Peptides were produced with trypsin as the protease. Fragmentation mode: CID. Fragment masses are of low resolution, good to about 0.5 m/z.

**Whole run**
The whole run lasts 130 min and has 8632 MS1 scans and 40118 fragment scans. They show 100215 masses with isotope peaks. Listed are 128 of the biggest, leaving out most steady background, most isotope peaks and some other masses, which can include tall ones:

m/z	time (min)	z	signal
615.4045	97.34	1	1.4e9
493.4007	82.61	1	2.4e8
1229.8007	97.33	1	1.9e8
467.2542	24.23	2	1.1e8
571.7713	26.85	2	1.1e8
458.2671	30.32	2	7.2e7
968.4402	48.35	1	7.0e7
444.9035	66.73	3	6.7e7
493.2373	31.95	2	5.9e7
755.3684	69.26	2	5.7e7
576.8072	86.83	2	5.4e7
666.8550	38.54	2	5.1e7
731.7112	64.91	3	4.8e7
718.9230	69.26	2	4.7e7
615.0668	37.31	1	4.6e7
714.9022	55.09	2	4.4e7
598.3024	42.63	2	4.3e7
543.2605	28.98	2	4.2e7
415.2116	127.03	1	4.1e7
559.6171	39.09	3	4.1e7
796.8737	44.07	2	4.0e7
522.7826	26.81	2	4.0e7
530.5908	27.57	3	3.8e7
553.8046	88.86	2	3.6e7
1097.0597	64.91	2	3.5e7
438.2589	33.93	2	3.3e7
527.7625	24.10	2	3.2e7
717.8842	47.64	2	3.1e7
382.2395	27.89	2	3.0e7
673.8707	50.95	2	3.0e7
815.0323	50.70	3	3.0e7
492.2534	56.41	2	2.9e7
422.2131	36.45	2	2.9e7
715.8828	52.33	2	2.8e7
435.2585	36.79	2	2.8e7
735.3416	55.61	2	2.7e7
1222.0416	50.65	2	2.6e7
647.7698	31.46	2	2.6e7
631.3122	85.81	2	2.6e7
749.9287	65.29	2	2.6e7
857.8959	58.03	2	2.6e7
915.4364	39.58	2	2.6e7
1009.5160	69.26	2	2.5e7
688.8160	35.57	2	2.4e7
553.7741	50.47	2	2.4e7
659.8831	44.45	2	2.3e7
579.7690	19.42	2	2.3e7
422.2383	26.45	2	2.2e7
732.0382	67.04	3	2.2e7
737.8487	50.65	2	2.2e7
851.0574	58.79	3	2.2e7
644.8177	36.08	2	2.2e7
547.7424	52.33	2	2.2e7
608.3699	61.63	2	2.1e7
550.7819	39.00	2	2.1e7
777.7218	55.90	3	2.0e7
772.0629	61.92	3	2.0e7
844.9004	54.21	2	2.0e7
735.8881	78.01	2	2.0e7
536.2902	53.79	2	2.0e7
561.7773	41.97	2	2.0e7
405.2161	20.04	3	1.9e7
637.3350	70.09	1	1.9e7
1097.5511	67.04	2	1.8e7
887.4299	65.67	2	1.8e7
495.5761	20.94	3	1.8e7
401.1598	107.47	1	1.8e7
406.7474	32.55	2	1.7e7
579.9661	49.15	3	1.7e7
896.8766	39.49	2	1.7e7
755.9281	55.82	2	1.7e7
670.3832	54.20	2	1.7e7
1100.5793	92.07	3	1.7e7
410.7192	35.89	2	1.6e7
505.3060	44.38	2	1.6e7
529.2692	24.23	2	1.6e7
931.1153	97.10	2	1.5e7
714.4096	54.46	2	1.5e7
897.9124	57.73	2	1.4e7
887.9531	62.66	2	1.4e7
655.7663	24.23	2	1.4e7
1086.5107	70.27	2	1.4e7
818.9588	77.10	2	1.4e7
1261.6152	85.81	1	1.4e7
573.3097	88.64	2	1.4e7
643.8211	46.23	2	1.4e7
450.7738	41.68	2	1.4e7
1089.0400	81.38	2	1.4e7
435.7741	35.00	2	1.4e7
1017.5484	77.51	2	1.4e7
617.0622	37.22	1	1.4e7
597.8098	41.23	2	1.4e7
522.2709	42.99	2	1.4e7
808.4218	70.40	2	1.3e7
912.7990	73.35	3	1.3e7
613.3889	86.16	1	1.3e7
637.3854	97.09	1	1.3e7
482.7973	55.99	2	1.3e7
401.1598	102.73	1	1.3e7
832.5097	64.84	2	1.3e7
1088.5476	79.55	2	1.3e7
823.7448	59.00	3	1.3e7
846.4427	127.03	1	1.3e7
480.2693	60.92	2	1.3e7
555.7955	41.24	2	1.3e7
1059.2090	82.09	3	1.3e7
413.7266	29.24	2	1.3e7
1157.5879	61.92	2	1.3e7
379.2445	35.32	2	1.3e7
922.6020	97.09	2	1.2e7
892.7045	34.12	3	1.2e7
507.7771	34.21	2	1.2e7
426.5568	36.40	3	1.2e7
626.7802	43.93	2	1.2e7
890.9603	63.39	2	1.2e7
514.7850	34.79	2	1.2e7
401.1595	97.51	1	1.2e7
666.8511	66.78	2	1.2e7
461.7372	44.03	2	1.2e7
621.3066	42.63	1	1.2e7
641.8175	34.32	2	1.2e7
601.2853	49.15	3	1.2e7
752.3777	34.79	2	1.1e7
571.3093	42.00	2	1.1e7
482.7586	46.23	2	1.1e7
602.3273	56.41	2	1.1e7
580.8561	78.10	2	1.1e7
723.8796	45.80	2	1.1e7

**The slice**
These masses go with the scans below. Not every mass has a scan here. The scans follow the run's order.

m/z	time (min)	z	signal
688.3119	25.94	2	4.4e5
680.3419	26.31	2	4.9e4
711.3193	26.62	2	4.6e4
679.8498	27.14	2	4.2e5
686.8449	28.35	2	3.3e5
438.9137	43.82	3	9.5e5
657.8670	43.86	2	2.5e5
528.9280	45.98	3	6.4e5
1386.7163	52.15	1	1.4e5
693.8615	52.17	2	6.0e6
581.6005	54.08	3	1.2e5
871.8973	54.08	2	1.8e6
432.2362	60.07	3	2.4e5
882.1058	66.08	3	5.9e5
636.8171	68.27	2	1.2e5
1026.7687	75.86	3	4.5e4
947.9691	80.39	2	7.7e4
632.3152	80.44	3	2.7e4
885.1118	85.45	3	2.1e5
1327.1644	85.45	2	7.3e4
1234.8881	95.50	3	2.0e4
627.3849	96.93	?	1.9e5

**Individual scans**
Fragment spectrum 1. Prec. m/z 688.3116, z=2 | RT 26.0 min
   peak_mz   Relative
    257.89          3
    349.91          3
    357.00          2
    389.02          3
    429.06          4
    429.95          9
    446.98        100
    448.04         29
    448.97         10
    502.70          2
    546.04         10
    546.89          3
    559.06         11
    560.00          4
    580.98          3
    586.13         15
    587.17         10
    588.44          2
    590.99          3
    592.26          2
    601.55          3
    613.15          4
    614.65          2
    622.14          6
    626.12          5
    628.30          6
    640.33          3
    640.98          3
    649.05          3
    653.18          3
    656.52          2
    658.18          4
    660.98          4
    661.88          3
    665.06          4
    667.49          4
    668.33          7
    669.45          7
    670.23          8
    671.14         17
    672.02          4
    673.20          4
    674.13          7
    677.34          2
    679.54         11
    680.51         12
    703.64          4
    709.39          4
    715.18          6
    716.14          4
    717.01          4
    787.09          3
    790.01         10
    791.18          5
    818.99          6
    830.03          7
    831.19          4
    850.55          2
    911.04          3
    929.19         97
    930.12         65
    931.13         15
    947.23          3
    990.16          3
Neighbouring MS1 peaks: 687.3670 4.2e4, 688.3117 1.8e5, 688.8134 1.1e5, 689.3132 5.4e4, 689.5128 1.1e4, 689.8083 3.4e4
Identified fragments: 349.91 y3 +C[+57.0215]GN, 446.98 y4 +P, 546.04 y5 +V, 790.01 y7 +ED, 990.16 y9 +TV, 586.13 b5, 715.18 b6 +E, 929.19 b8 +DV, 429.06 y4-H2O, 429.95 y4-NH3, 448.04 y4+i, 546.89 y5+i, 791.18 y7+i, 930.12 b8+i
Assignment: KQETVEDVPC[+57.0215]GN (99%)

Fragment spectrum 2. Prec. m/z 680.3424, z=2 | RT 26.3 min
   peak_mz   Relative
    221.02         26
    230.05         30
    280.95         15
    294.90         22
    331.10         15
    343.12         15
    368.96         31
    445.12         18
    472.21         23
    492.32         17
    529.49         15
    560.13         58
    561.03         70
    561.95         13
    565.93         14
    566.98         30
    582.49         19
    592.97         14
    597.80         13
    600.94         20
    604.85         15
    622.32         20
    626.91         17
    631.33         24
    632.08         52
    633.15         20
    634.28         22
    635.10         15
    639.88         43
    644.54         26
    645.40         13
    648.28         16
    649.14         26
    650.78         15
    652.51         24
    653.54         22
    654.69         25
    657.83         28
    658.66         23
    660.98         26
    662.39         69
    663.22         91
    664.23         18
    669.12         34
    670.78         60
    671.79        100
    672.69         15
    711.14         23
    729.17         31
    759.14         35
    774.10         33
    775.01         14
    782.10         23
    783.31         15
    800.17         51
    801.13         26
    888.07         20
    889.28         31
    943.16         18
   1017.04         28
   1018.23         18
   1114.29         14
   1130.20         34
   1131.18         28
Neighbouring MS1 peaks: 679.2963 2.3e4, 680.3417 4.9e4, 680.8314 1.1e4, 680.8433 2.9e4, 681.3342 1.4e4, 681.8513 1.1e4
Identified fragments: 331.10 y3 +AIK, 445.12 y4 +N, 560.13 y5 +N[+0.9840], 759.14 y7 +AQ, 888.07 y8 +E, 1130.20 y10 +LE, 230.05 b2 +TQ, 343.12 b3 +L, 472.21 b4 +E, 600.94 b5 +E, 800.17 b7 +AQ, 782.10 b7-H2O, 801.13 b7+i, 1131.18 y10+i
Assignment: TQLEEAQN[+0.9840]NAIK (65%); TQLEEAQNN[+0.9840]AIK (30%)

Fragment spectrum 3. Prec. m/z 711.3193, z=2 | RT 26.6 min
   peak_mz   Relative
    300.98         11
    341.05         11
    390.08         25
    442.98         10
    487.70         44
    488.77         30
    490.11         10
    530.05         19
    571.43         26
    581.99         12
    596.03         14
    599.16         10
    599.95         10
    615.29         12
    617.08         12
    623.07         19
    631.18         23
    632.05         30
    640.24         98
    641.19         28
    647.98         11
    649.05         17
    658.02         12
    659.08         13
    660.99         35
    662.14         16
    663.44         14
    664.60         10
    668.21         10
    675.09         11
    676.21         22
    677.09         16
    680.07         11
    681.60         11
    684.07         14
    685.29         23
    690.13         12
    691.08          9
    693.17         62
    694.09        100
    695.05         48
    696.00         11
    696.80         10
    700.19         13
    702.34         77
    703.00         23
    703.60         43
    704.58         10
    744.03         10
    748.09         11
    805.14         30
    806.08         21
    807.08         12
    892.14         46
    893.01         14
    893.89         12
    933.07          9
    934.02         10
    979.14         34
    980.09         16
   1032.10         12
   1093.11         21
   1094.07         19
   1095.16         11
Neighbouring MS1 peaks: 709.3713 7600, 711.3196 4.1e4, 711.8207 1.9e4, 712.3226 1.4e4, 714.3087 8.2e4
Identified fragments: 390.08 y4, 660.99 y7 +GDV, 748.09 y8 +S, 805.14 y9 +G, 892.14 y10 +S, 979.14 y11 +S, 490.11 y11^2, 1093.11 y12 +N, 640.24 y13^2 +W, 442.98 b4, 530.05 b5 +S, 617.08 b6 +S, 933.07 b10, 1032.10 b11 +V, 599.16 b6-H2O, 599.95 b6-NH3, 744.03 b8-NH3, 300.98 a3, 702.34 prec-H2O^2, 662.14 y7+i, 893.01 y10+i, 980.09 y11+i
Assignment: AAWNSSGSGDVGGEK (99%)

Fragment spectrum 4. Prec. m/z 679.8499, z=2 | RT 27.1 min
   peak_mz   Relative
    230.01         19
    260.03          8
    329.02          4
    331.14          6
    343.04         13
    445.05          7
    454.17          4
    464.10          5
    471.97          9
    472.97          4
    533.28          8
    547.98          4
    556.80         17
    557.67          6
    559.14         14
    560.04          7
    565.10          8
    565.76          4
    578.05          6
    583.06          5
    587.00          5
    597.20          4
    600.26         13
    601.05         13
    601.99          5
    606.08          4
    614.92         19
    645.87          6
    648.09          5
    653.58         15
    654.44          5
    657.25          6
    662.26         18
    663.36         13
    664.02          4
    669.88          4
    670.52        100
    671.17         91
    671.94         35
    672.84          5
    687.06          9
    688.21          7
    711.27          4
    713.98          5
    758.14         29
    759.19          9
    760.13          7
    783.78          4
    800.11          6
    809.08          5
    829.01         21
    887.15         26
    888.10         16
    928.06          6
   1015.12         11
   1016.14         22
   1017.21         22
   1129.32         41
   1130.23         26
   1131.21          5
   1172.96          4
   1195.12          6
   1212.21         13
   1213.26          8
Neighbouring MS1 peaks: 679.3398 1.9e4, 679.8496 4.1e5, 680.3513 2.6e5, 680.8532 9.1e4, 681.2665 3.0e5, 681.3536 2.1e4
Identified fragments: 260.03 y2 +IK, 331.14 y3 +A, 445.05 y4 +N, 559.14 y5 +N, 687.06 y6 +Q, 758.14 y7 +A, 887.15 y8 +E, 1016.14 y9 +E, 1129.32 y10 +L, 565.10 y10^2, 230.01 b2 +TQ, 343.04 b3 +L, 471.97 b4 +E, 601.05 b5 +E, 800.11 b7 +AQ, 1212.21 b11, 454.17 b4-H2O, 583.06 b5-H2O, 670.52 prec-H2O^2, 472.97 b4+i, 560.04 y5+i, 601.99 b5+i, 759.19 y7+i, 888.10 y8+i, 1130.23 y10+i, 1213.26 b11+i
Assignment: TQLEEAQNNAIK (99%)

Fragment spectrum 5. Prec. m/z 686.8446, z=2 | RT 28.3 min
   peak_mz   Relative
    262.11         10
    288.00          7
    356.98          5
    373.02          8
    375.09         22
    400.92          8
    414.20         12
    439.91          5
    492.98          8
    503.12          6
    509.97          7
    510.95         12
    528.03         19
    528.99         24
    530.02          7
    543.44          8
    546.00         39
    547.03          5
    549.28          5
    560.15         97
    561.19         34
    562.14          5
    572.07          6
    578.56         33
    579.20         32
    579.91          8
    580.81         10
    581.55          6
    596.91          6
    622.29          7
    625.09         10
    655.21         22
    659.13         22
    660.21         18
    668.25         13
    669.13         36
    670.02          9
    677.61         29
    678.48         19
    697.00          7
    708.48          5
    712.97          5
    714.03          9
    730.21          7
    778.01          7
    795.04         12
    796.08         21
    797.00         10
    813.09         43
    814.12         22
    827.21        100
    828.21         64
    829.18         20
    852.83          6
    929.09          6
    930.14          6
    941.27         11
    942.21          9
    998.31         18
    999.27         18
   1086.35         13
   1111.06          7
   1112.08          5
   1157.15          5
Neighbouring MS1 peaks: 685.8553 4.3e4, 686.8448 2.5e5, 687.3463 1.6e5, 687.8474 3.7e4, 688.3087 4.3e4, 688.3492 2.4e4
Identified fragments: 262.11 y2 +SR, 375.09 y3 +L, 503.12 y4 +Q, 560.15 y5 +G, 659.13 y6 +V, 730.21 y7 +A, 827.21 y8 +P, 414.20 y8^2, 941.27 y9 +N, 578.56 y12^2 +ASG, 288.00 b3 +SEA, 546.00 b6 +SGN, 714.03 b8 +PA, 813.09 b9 +V, 528.03 b6-H2O, 528.99 b6-NH3, 625.09 b7-H2O, 697.00 b8-NH3, 796.08 b9-NH3, 998.31 y10 or b11, 677.61 prec-H2O^2, 530.02 b6-NH3+i, 547.03 b6+i, 561.19 y5+i, 797.00 b9-NH3+i, 814.12 b9+i, 828.21 y8+i
Assignment: SEASGNPAVGQLSR (99%)

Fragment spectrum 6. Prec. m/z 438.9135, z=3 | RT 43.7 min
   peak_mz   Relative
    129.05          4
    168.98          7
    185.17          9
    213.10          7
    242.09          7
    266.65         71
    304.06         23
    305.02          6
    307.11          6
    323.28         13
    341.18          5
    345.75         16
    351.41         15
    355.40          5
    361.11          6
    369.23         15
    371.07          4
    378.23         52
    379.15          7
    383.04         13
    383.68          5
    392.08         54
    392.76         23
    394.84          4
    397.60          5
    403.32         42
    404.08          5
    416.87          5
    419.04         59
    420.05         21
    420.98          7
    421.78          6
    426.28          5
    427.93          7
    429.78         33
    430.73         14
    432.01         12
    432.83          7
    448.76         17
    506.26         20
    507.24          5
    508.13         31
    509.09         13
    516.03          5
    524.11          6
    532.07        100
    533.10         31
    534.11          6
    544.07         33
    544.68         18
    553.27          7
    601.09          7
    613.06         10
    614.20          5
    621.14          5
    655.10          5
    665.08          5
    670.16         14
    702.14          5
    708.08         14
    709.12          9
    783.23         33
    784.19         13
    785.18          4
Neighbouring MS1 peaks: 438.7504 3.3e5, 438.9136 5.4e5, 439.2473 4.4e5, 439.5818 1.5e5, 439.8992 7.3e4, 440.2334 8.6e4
Identified fragments: 304.06 y2 +ER, 419.04 y3 +D, 532.07 y4 +I, 266.65 y4^2, 323.28 y5^2 +I, 702.14 y6 +G, 351.41 y6^2, 601.09 y10^2, 242.09 b2 +LK, 371.07 b3 +E, 613.06 b5 +LE, 307.11 b5^2, 670.16 b6 +G, 783.23 b7 +I, 392.08 b7^2, 448.76 b8^2 +I, 506.26 b9^2 +D, 383.04 b7-H2O^2, 420.05 y3+i, 533.10 y4+i, 614.20 b5+i, 784.19 b7+i
Assignment: LKELEGIIDER (99%)

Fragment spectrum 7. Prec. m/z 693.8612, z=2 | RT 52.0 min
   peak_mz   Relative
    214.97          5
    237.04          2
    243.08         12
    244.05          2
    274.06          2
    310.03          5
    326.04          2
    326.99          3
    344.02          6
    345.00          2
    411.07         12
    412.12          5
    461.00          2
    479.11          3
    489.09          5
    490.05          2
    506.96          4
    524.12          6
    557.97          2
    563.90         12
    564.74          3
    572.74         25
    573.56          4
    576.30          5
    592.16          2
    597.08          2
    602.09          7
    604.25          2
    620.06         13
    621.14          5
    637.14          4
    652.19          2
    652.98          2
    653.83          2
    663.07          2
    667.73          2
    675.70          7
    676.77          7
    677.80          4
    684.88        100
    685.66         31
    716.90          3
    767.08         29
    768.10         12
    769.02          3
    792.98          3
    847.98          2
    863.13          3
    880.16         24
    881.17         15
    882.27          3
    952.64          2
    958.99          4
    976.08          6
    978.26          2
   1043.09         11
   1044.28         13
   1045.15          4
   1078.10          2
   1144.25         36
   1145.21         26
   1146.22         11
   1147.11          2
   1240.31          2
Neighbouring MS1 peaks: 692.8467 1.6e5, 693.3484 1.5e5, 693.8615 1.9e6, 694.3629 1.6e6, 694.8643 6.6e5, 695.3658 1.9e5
Identified fragments: 310.03 y2 +YK, 411.07 y3 +T, 524.12 y4 +I, 652.98 y5 +E, 767.08 y6 +N, 880.16 y7 +I, 1043.09 y8 +Y, 1144.25 y9 +T, 572.74 y9^2, 637.14 y10^2 +E, 243.08 b2 +LE, 344.02 b3 +T, 620.06 b5 +YI, 976.08 b8 +NEI, 1240.31 b10 +TY, 326.04 b3-H2O, 489.09 b4-H2O, 602.09 b5-H2O, 214.97 a2, 479.11 a4, 592.16 a5, 684.88 prec-H2O^2, 621.14 b5+i, 768.10 y6+i, 881.17 y7+i, 1145.21 y9+i
Assignment: LETYINEITYK (99%)

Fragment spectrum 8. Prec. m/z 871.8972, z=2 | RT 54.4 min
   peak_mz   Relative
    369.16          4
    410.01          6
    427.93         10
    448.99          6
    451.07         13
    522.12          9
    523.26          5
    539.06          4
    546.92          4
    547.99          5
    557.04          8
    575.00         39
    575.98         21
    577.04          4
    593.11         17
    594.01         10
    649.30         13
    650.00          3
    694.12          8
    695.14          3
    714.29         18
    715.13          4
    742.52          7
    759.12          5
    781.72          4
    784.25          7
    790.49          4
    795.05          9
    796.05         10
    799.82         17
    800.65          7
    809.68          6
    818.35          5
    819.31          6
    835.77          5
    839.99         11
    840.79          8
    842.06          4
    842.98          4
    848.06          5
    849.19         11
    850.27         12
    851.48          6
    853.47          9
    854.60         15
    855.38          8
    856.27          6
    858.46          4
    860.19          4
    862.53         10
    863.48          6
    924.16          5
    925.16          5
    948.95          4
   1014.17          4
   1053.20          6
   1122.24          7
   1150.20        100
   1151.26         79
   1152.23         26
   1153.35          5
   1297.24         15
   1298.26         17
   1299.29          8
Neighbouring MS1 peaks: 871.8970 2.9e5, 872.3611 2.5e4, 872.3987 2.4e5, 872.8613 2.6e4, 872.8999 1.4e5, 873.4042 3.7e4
Identified fragments: 451.07 y3 +YLR, 522.12 y4 +A, 593.11 y5 +A, 694.12 y6 +T, 924.16 y8 +ET, 1053.20 y9 +E, 649.30 y11^2 +FP, 799.82 y14^2 +N[+0.9840]GE, 427.93 b5-H2O, 575.00 b6-H2O, 1122.24 a11, 1150.20 b11 or y10, 862.53 prec-H2O^2, 695.14 y6+i
Assignment: GSN[+0.9840]GEFPEETTAAYLR (90%)

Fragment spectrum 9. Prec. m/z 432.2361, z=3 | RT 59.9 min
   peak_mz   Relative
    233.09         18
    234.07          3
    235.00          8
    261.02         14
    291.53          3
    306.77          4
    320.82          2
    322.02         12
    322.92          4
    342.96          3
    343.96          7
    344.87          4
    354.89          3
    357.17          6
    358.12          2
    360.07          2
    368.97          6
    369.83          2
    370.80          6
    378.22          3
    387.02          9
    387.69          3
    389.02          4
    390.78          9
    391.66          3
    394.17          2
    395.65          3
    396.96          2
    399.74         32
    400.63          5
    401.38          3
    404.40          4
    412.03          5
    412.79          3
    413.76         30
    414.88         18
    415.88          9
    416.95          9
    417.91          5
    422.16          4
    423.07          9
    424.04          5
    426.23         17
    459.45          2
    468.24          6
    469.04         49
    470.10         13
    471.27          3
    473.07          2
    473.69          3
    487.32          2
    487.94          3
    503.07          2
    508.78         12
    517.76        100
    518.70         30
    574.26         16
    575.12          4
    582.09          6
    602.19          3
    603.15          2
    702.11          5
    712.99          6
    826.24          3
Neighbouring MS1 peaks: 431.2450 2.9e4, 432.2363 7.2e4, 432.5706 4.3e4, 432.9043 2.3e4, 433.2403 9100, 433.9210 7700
Identified fragments: 322.02 y2 +FR, 469.04 y3 +F, 235.00 y3^2, 582.09 y4 +L, 399.74 y6^2 +DT, 517.76 y8^2 +VH, 574.26 y9^2 +L, 261.02 b2 +FL, 360.07 b3 +V, 826.24 b7, 413.76 b7^2, 508.78 y8-H2O^2, 426.23 prec-H2O^3, 470.10 y3+i
Assignment: FLVHDTLFFR (99%)

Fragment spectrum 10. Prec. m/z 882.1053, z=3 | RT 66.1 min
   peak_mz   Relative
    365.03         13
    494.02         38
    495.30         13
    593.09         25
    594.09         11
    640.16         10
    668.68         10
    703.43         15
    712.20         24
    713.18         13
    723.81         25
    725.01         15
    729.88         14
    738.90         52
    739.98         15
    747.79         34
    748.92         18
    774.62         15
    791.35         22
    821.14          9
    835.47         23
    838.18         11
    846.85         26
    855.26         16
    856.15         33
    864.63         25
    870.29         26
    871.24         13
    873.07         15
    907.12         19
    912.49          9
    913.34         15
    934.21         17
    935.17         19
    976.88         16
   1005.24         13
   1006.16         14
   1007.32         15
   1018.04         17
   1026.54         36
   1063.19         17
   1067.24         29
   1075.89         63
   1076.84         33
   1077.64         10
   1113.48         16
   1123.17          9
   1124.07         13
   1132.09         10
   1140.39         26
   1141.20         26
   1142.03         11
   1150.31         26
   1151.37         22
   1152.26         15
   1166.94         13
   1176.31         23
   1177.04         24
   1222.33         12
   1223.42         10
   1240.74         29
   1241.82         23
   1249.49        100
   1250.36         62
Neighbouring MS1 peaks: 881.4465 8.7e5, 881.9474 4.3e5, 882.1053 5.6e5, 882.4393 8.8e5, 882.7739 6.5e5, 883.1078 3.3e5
Identified fragments: 494.02 y4, 593.09 y5 +V, 934.21 y8 +NQV, 1063.19 y9 +E, 1150.31 y10 +S, 1006.16 y19^2, 1222.33 b12, 640.16 b13^2 +G, 668.68 b14^2 +G, 747.79 b16^2 +SA, 791.35 b17^2 +S, 856.15 b18^2 +E, 976.88 b20^2 +NQ, 1026.54 b21^2 +V, 1075.89 b22^2 +V, 1249.49 b25^2 +EAF, 738.90 b16-H2O^2, 365.03 y3 or b4, 712.20 b15^2 or y14^2, 1140.39 y22^2 or b23^2, 594.09 y5+i, 1151.37 y10+i, 1223.42 b12+i
Assignment: LHGGTPANFLDVGGSASENQVVEAFK (99%)

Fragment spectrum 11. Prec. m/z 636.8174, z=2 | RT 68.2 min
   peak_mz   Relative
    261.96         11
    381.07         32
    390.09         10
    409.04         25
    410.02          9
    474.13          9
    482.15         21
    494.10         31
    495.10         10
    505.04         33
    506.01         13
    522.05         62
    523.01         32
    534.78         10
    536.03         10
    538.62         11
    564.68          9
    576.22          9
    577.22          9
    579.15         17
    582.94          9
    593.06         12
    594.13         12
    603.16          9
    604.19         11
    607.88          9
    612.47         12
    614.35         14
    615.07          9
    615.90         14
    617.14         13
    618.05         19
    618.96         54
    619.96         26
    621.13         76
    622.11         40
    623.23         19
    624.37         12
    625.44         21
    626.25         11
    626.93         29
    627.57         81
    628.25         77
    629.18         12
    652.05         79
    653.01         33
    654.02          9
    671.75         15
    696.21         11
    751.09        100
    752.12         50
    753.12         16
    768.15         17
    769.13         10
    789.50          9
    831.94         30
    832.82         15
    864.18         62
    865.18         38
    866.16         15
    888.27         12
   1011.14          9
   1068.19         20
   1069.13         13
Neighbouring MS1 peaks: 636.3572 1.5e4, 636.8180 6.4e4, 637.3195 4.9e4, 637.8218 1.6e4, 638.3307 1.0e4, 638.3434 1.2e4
Identified fragments: 390.09 y3 +NEK, 505.04 y4 +D, 652.05 y5 +F, 751.09 y6 +V, 864.18 y7 +I, 1068.19 y9 +GF, 534.78 y9^2, 261.96 b3 +GFG, 409.04 b4 +F, 522.05 b5 +I, 621.13 b6 +V, 768.15 b7 +F, 603.16 b6-H2O, 627.57 prec-H2O^2, 410.02 b4+i, 506.01 y4+i, 622.11 b6+i, 653.01 y5+i, 752.12 y6+i, 769.13 b7+i, 865.18 y7+i, 1069.13 y9+i
Assignment: GFGFIVFDNEK (99%)

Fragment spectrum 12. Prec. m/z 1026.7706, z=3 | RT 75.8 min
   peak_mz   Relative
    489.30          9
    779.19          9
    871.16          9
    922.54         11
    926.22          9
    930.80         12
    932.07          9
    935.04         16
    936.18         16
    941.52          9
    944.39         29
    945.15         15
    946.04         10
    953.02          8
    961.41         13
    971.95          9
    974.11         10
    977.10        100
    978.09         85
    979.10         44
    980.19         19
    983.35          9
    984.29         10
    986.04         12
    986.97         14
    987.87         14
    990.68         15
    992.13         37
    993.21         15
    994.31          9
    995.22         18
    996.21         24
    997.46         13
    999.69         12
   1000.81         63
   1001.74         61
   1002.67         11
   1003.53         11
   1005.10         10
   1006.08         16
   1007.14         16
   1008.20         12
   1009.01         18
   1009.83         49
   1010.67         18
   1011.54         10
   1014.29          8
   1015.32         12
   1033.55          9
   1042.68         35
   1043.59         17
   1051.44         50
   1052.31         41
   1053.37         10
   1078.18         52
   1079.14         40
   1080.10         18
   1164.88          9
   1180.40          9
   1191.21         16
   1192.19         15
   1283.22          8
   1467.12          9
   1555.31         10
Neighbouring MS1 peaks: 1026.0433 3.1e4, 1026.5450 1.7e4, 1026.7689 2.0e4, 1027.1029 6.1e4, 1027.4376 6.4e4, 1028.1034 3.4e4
Identified fragments: 977.10 y8, 1078.18 y9 +T, 944.39 b15^2, 1000.81 b16^2 +L, 1051.44 b17^2 +T, 1191.21 y10 or y20^2, 1079.14 y9+i
Assignment: M[+15.9949]SLWYEHMGMLDDDFLTPESEEC[+57.0215]VK (40%); MSLWYEHM[+15.9949]GMLDDDFLTPESEEC[+57.0215]VK (35%); MSLWYEHMGM[+15.9949]LDDDFLTPESEEC[+57.0215]VK (15%)

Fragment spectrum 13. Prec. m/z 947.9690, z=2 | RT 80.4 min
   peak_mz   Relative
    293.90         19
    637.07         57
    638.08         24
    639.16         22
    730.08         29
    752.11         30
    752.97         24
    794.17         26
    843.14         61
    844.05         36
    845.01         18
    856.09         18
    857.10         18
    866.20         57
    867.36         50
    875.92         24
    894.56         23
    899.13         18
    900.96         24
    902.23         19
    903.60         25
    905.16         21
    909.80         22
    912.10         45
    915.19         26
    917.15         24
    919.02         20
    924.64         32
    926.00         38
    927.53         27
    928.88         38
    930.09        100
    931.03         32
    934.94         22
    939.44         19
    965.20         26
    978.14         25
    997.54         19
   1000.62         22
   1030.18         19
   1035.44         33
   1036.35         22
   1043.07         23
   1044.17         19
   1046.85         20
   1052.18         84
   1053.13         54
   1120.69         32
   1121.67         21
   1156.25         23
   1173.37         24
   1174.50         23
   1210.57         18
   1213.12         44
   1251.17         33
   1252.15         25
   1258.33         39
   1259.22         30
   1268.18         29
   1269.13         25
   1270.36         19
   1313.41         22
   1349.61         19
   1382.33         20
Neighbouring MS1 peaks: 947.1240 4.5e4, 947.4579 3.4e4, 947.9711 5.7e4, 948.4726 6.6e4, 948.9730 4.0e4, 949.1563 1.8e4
Identified fragments: 293.90 y2 +M[+15.9949]K, 637.07 y5 +PFV, 752.11 y6 +D, 866.20 y7 +N, 965.20 y8 +V, 1052.18 y9 +S, 730.08 b7, 843.14 b8 +I, 930.09 b9 +S, 1258.33 b12 +VND, 902.23 a9, 638.08 y5+i, 844.05 b8+i, 931.03 b9+i, 1053.13 y9+i, 1259.22 b12+i
Assignment: GVDEILCISVNDPFVM[+15.9949]K (99%)

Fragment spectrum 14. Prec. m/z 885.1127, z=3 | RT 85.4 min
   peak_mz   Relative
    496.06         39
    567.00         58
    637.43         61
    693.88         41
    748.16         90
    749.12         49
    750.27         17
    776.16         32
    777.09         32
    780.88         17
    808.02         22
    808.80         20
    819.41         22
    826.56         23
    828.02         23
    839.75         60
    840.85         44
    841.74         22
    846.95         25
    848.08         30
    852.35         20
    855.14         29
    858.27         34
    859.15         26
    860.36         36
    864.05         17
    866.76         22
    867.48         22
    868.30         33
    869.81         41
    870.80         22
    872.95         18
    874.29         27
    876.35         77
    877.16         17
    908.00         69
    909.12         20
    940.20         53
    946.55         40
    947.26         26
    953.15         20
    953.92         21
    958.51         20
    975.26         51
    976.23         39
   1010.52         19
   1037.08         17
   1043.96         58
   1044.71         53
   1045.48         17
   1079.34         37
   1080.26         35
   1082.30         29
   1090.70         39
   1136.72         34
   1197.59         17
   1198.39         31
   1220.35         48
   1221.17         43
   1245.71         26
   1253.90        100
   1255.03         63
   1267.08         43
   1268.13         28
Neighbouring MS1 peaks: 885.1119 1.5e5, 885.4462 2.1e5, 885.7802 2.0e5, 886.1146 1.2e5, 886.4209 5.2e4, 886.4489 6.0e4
Identified fragments: 748.16 y6, 908.00 y7 +C[+57.0215], 1037.08 y8 +E, 1267.08 y10 +DD, 839.75 y14^2, 1043.96 y18^2, 1079.34 y19^2 +A, 1136.72 y20^2 +N, 1220.35 y22^2 +PA, 496.06 b5, 567.00 b6 +A, 876.35 b9 +PLV, 975.26 b10 +V, 637.43 b13^2 +GQL, 693.88 b14^2 +L, 953.15 b18^2, 1197.59 b22^2, 1253.90 b23^2 +I, 749.12 y6+i, 877.16 b9+i, 909.12 y7+i, 976.23 b10+i, 1268.13 y10+i
Assignment: VNPANAPLVVGQLLDDEC[+57.0215]PEDFIK (90%)

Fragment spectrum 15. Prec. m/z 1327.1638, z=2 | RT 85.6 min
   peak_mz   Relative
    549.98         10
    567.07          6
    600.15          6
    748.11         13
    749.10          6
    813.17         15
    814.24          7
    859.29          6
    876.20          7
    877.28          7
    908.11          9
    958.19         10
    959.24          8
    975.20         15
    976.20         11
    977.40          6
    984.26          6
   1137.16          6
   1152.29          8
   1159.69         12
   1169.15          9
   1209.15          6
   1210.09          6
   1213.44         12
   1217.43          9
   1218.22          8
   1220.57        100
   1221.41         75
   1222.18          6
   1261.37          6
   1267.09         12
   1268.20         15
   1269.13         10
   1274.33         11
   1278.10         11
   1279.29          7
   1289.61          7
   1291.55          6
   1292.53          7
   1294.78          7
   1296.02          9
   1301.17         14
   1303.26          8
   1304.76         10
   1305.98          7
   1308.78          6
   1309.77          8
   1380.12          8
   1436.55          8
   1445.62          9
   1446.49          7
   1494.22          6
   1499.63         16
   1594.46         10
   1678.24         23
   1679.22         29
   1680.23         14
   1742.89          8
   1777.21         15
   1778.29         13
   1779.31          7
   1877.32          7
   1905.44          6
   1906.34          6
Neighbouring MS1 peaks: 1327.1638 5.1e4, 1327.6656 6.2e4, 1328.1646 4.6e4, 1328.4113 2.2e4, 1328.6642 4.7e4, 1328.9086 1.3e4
Same neutral mass as scan 14, at another charge and at about the same time. Recurring here: that scan's b6, b9, b10, y6, y7, y10 and y22^2.
Identified fragments: 748.11 y6, 908.11 y7 +C[+57.0215], 1152.29 y9 +DE, 1267.09 y10 +D, 1380.12 y11 +L, 1220.57 y22^2, 567.07 b6, 876.20 b9 +PLV, 975.20 b10 +V, 549.98 b6-NH3, 859.29 b9-NH3, 958.19 b10-NH3, 976.20 b10+i
Assignment: VNPANAPLVVGQLLDDEC[+57.0215]PEDFIK (90%)

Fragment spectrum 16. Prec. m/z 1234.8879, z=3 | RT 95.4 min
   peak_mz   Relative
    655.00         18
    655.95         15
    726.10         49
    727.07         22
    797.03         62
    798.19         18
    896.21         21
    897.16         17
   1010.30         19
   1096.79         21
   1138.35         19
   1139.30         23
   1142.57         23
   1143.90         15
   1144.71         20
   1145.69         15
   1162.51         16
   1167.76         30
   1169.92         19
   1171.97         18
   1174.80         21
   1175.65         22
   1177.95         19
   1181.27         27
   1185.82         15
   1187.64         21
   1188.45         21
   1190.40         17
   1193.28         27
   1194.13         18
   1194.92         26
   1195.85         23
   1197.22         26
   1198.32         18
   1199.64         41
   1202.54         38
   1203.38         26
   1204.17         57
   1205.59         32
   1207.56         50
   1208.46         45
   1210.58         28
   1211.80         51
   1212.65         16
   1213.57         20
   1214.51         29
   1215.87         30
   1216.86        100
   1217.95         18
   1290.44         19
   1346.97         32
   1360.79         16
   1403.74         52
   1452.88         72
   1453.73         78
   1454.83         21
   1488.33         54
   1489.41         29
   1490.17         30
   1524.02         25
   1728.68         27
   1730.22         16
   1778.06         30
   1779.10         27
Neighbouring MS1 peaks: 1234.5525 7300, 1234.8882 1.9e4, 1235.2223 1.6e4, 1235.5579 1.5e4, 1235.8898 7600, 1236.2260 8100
Identified fragments: 726.10 y6, 896.21 y8 +VA, 1138.35 y10 +EI, 1143.90 y19^2, 1346.97 b24^2, 1403.74 b25^2 +I, 1452.88 b26^2 +V, 1216.86 b22-H2O^2, 727.07 y6+i
Assignment: EVDPSTGEAEEDGVEDEYQLEELEIVAADYMVK selected as M+1 (90%)

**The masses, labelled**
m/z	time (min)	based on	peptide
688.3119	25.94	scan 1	KQETVEDVPC[+57.0215]GN
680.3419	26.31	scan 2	TQLEEAQN[+0.9840]NAIK (site uncertain)
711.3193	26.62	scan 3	AAWNSSGSGDVGGEK
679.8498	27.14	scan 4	TQLEEAQNNAIK
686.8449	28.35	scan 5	SEASGNPAVGQLSR
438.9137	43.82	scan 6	LKELEGIIDER
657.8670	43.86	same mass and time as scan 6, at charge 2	LKELEGIIDER
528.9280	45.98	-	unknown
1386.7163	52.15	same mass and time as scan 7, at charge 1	LETYINEITYK
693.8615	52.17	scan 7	LETYINEITYK
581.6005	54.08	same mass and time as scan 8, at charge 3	GSN[+0.9840]GEFPEETTAAYLR
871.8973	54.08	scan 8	GSN[+0.9840]GEFPEETTAAYLR
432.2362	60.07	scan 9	FLVHDTLFFR
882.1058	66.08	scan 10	LHGGTPANFLDVGGSASENQVVEAFK
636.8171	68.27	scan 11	GFGFIVFDNEK
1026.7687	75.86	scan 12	M[+15.9949]SLWYEHMGMLDDDFLTPESEEC[+57.0215]VK (site uncertain)
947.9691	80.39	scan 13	GVDEILCISVNDPFVM[+15.9949]K
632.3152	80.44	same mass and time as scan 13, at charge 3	GVDEILCISVNDPFVM[+15.9949]K
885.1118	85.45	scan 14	VNPANAPLVVGQLLDDEC[+57.0215]PEDFIK
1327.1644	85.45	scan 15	VNPANAPLVVGQLLDDEC[+57.0215]PEDFIK
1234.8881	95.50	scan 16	EVDPSTGEAEEDGVEDEYQLEELEIVAADYMVK selected as M+1
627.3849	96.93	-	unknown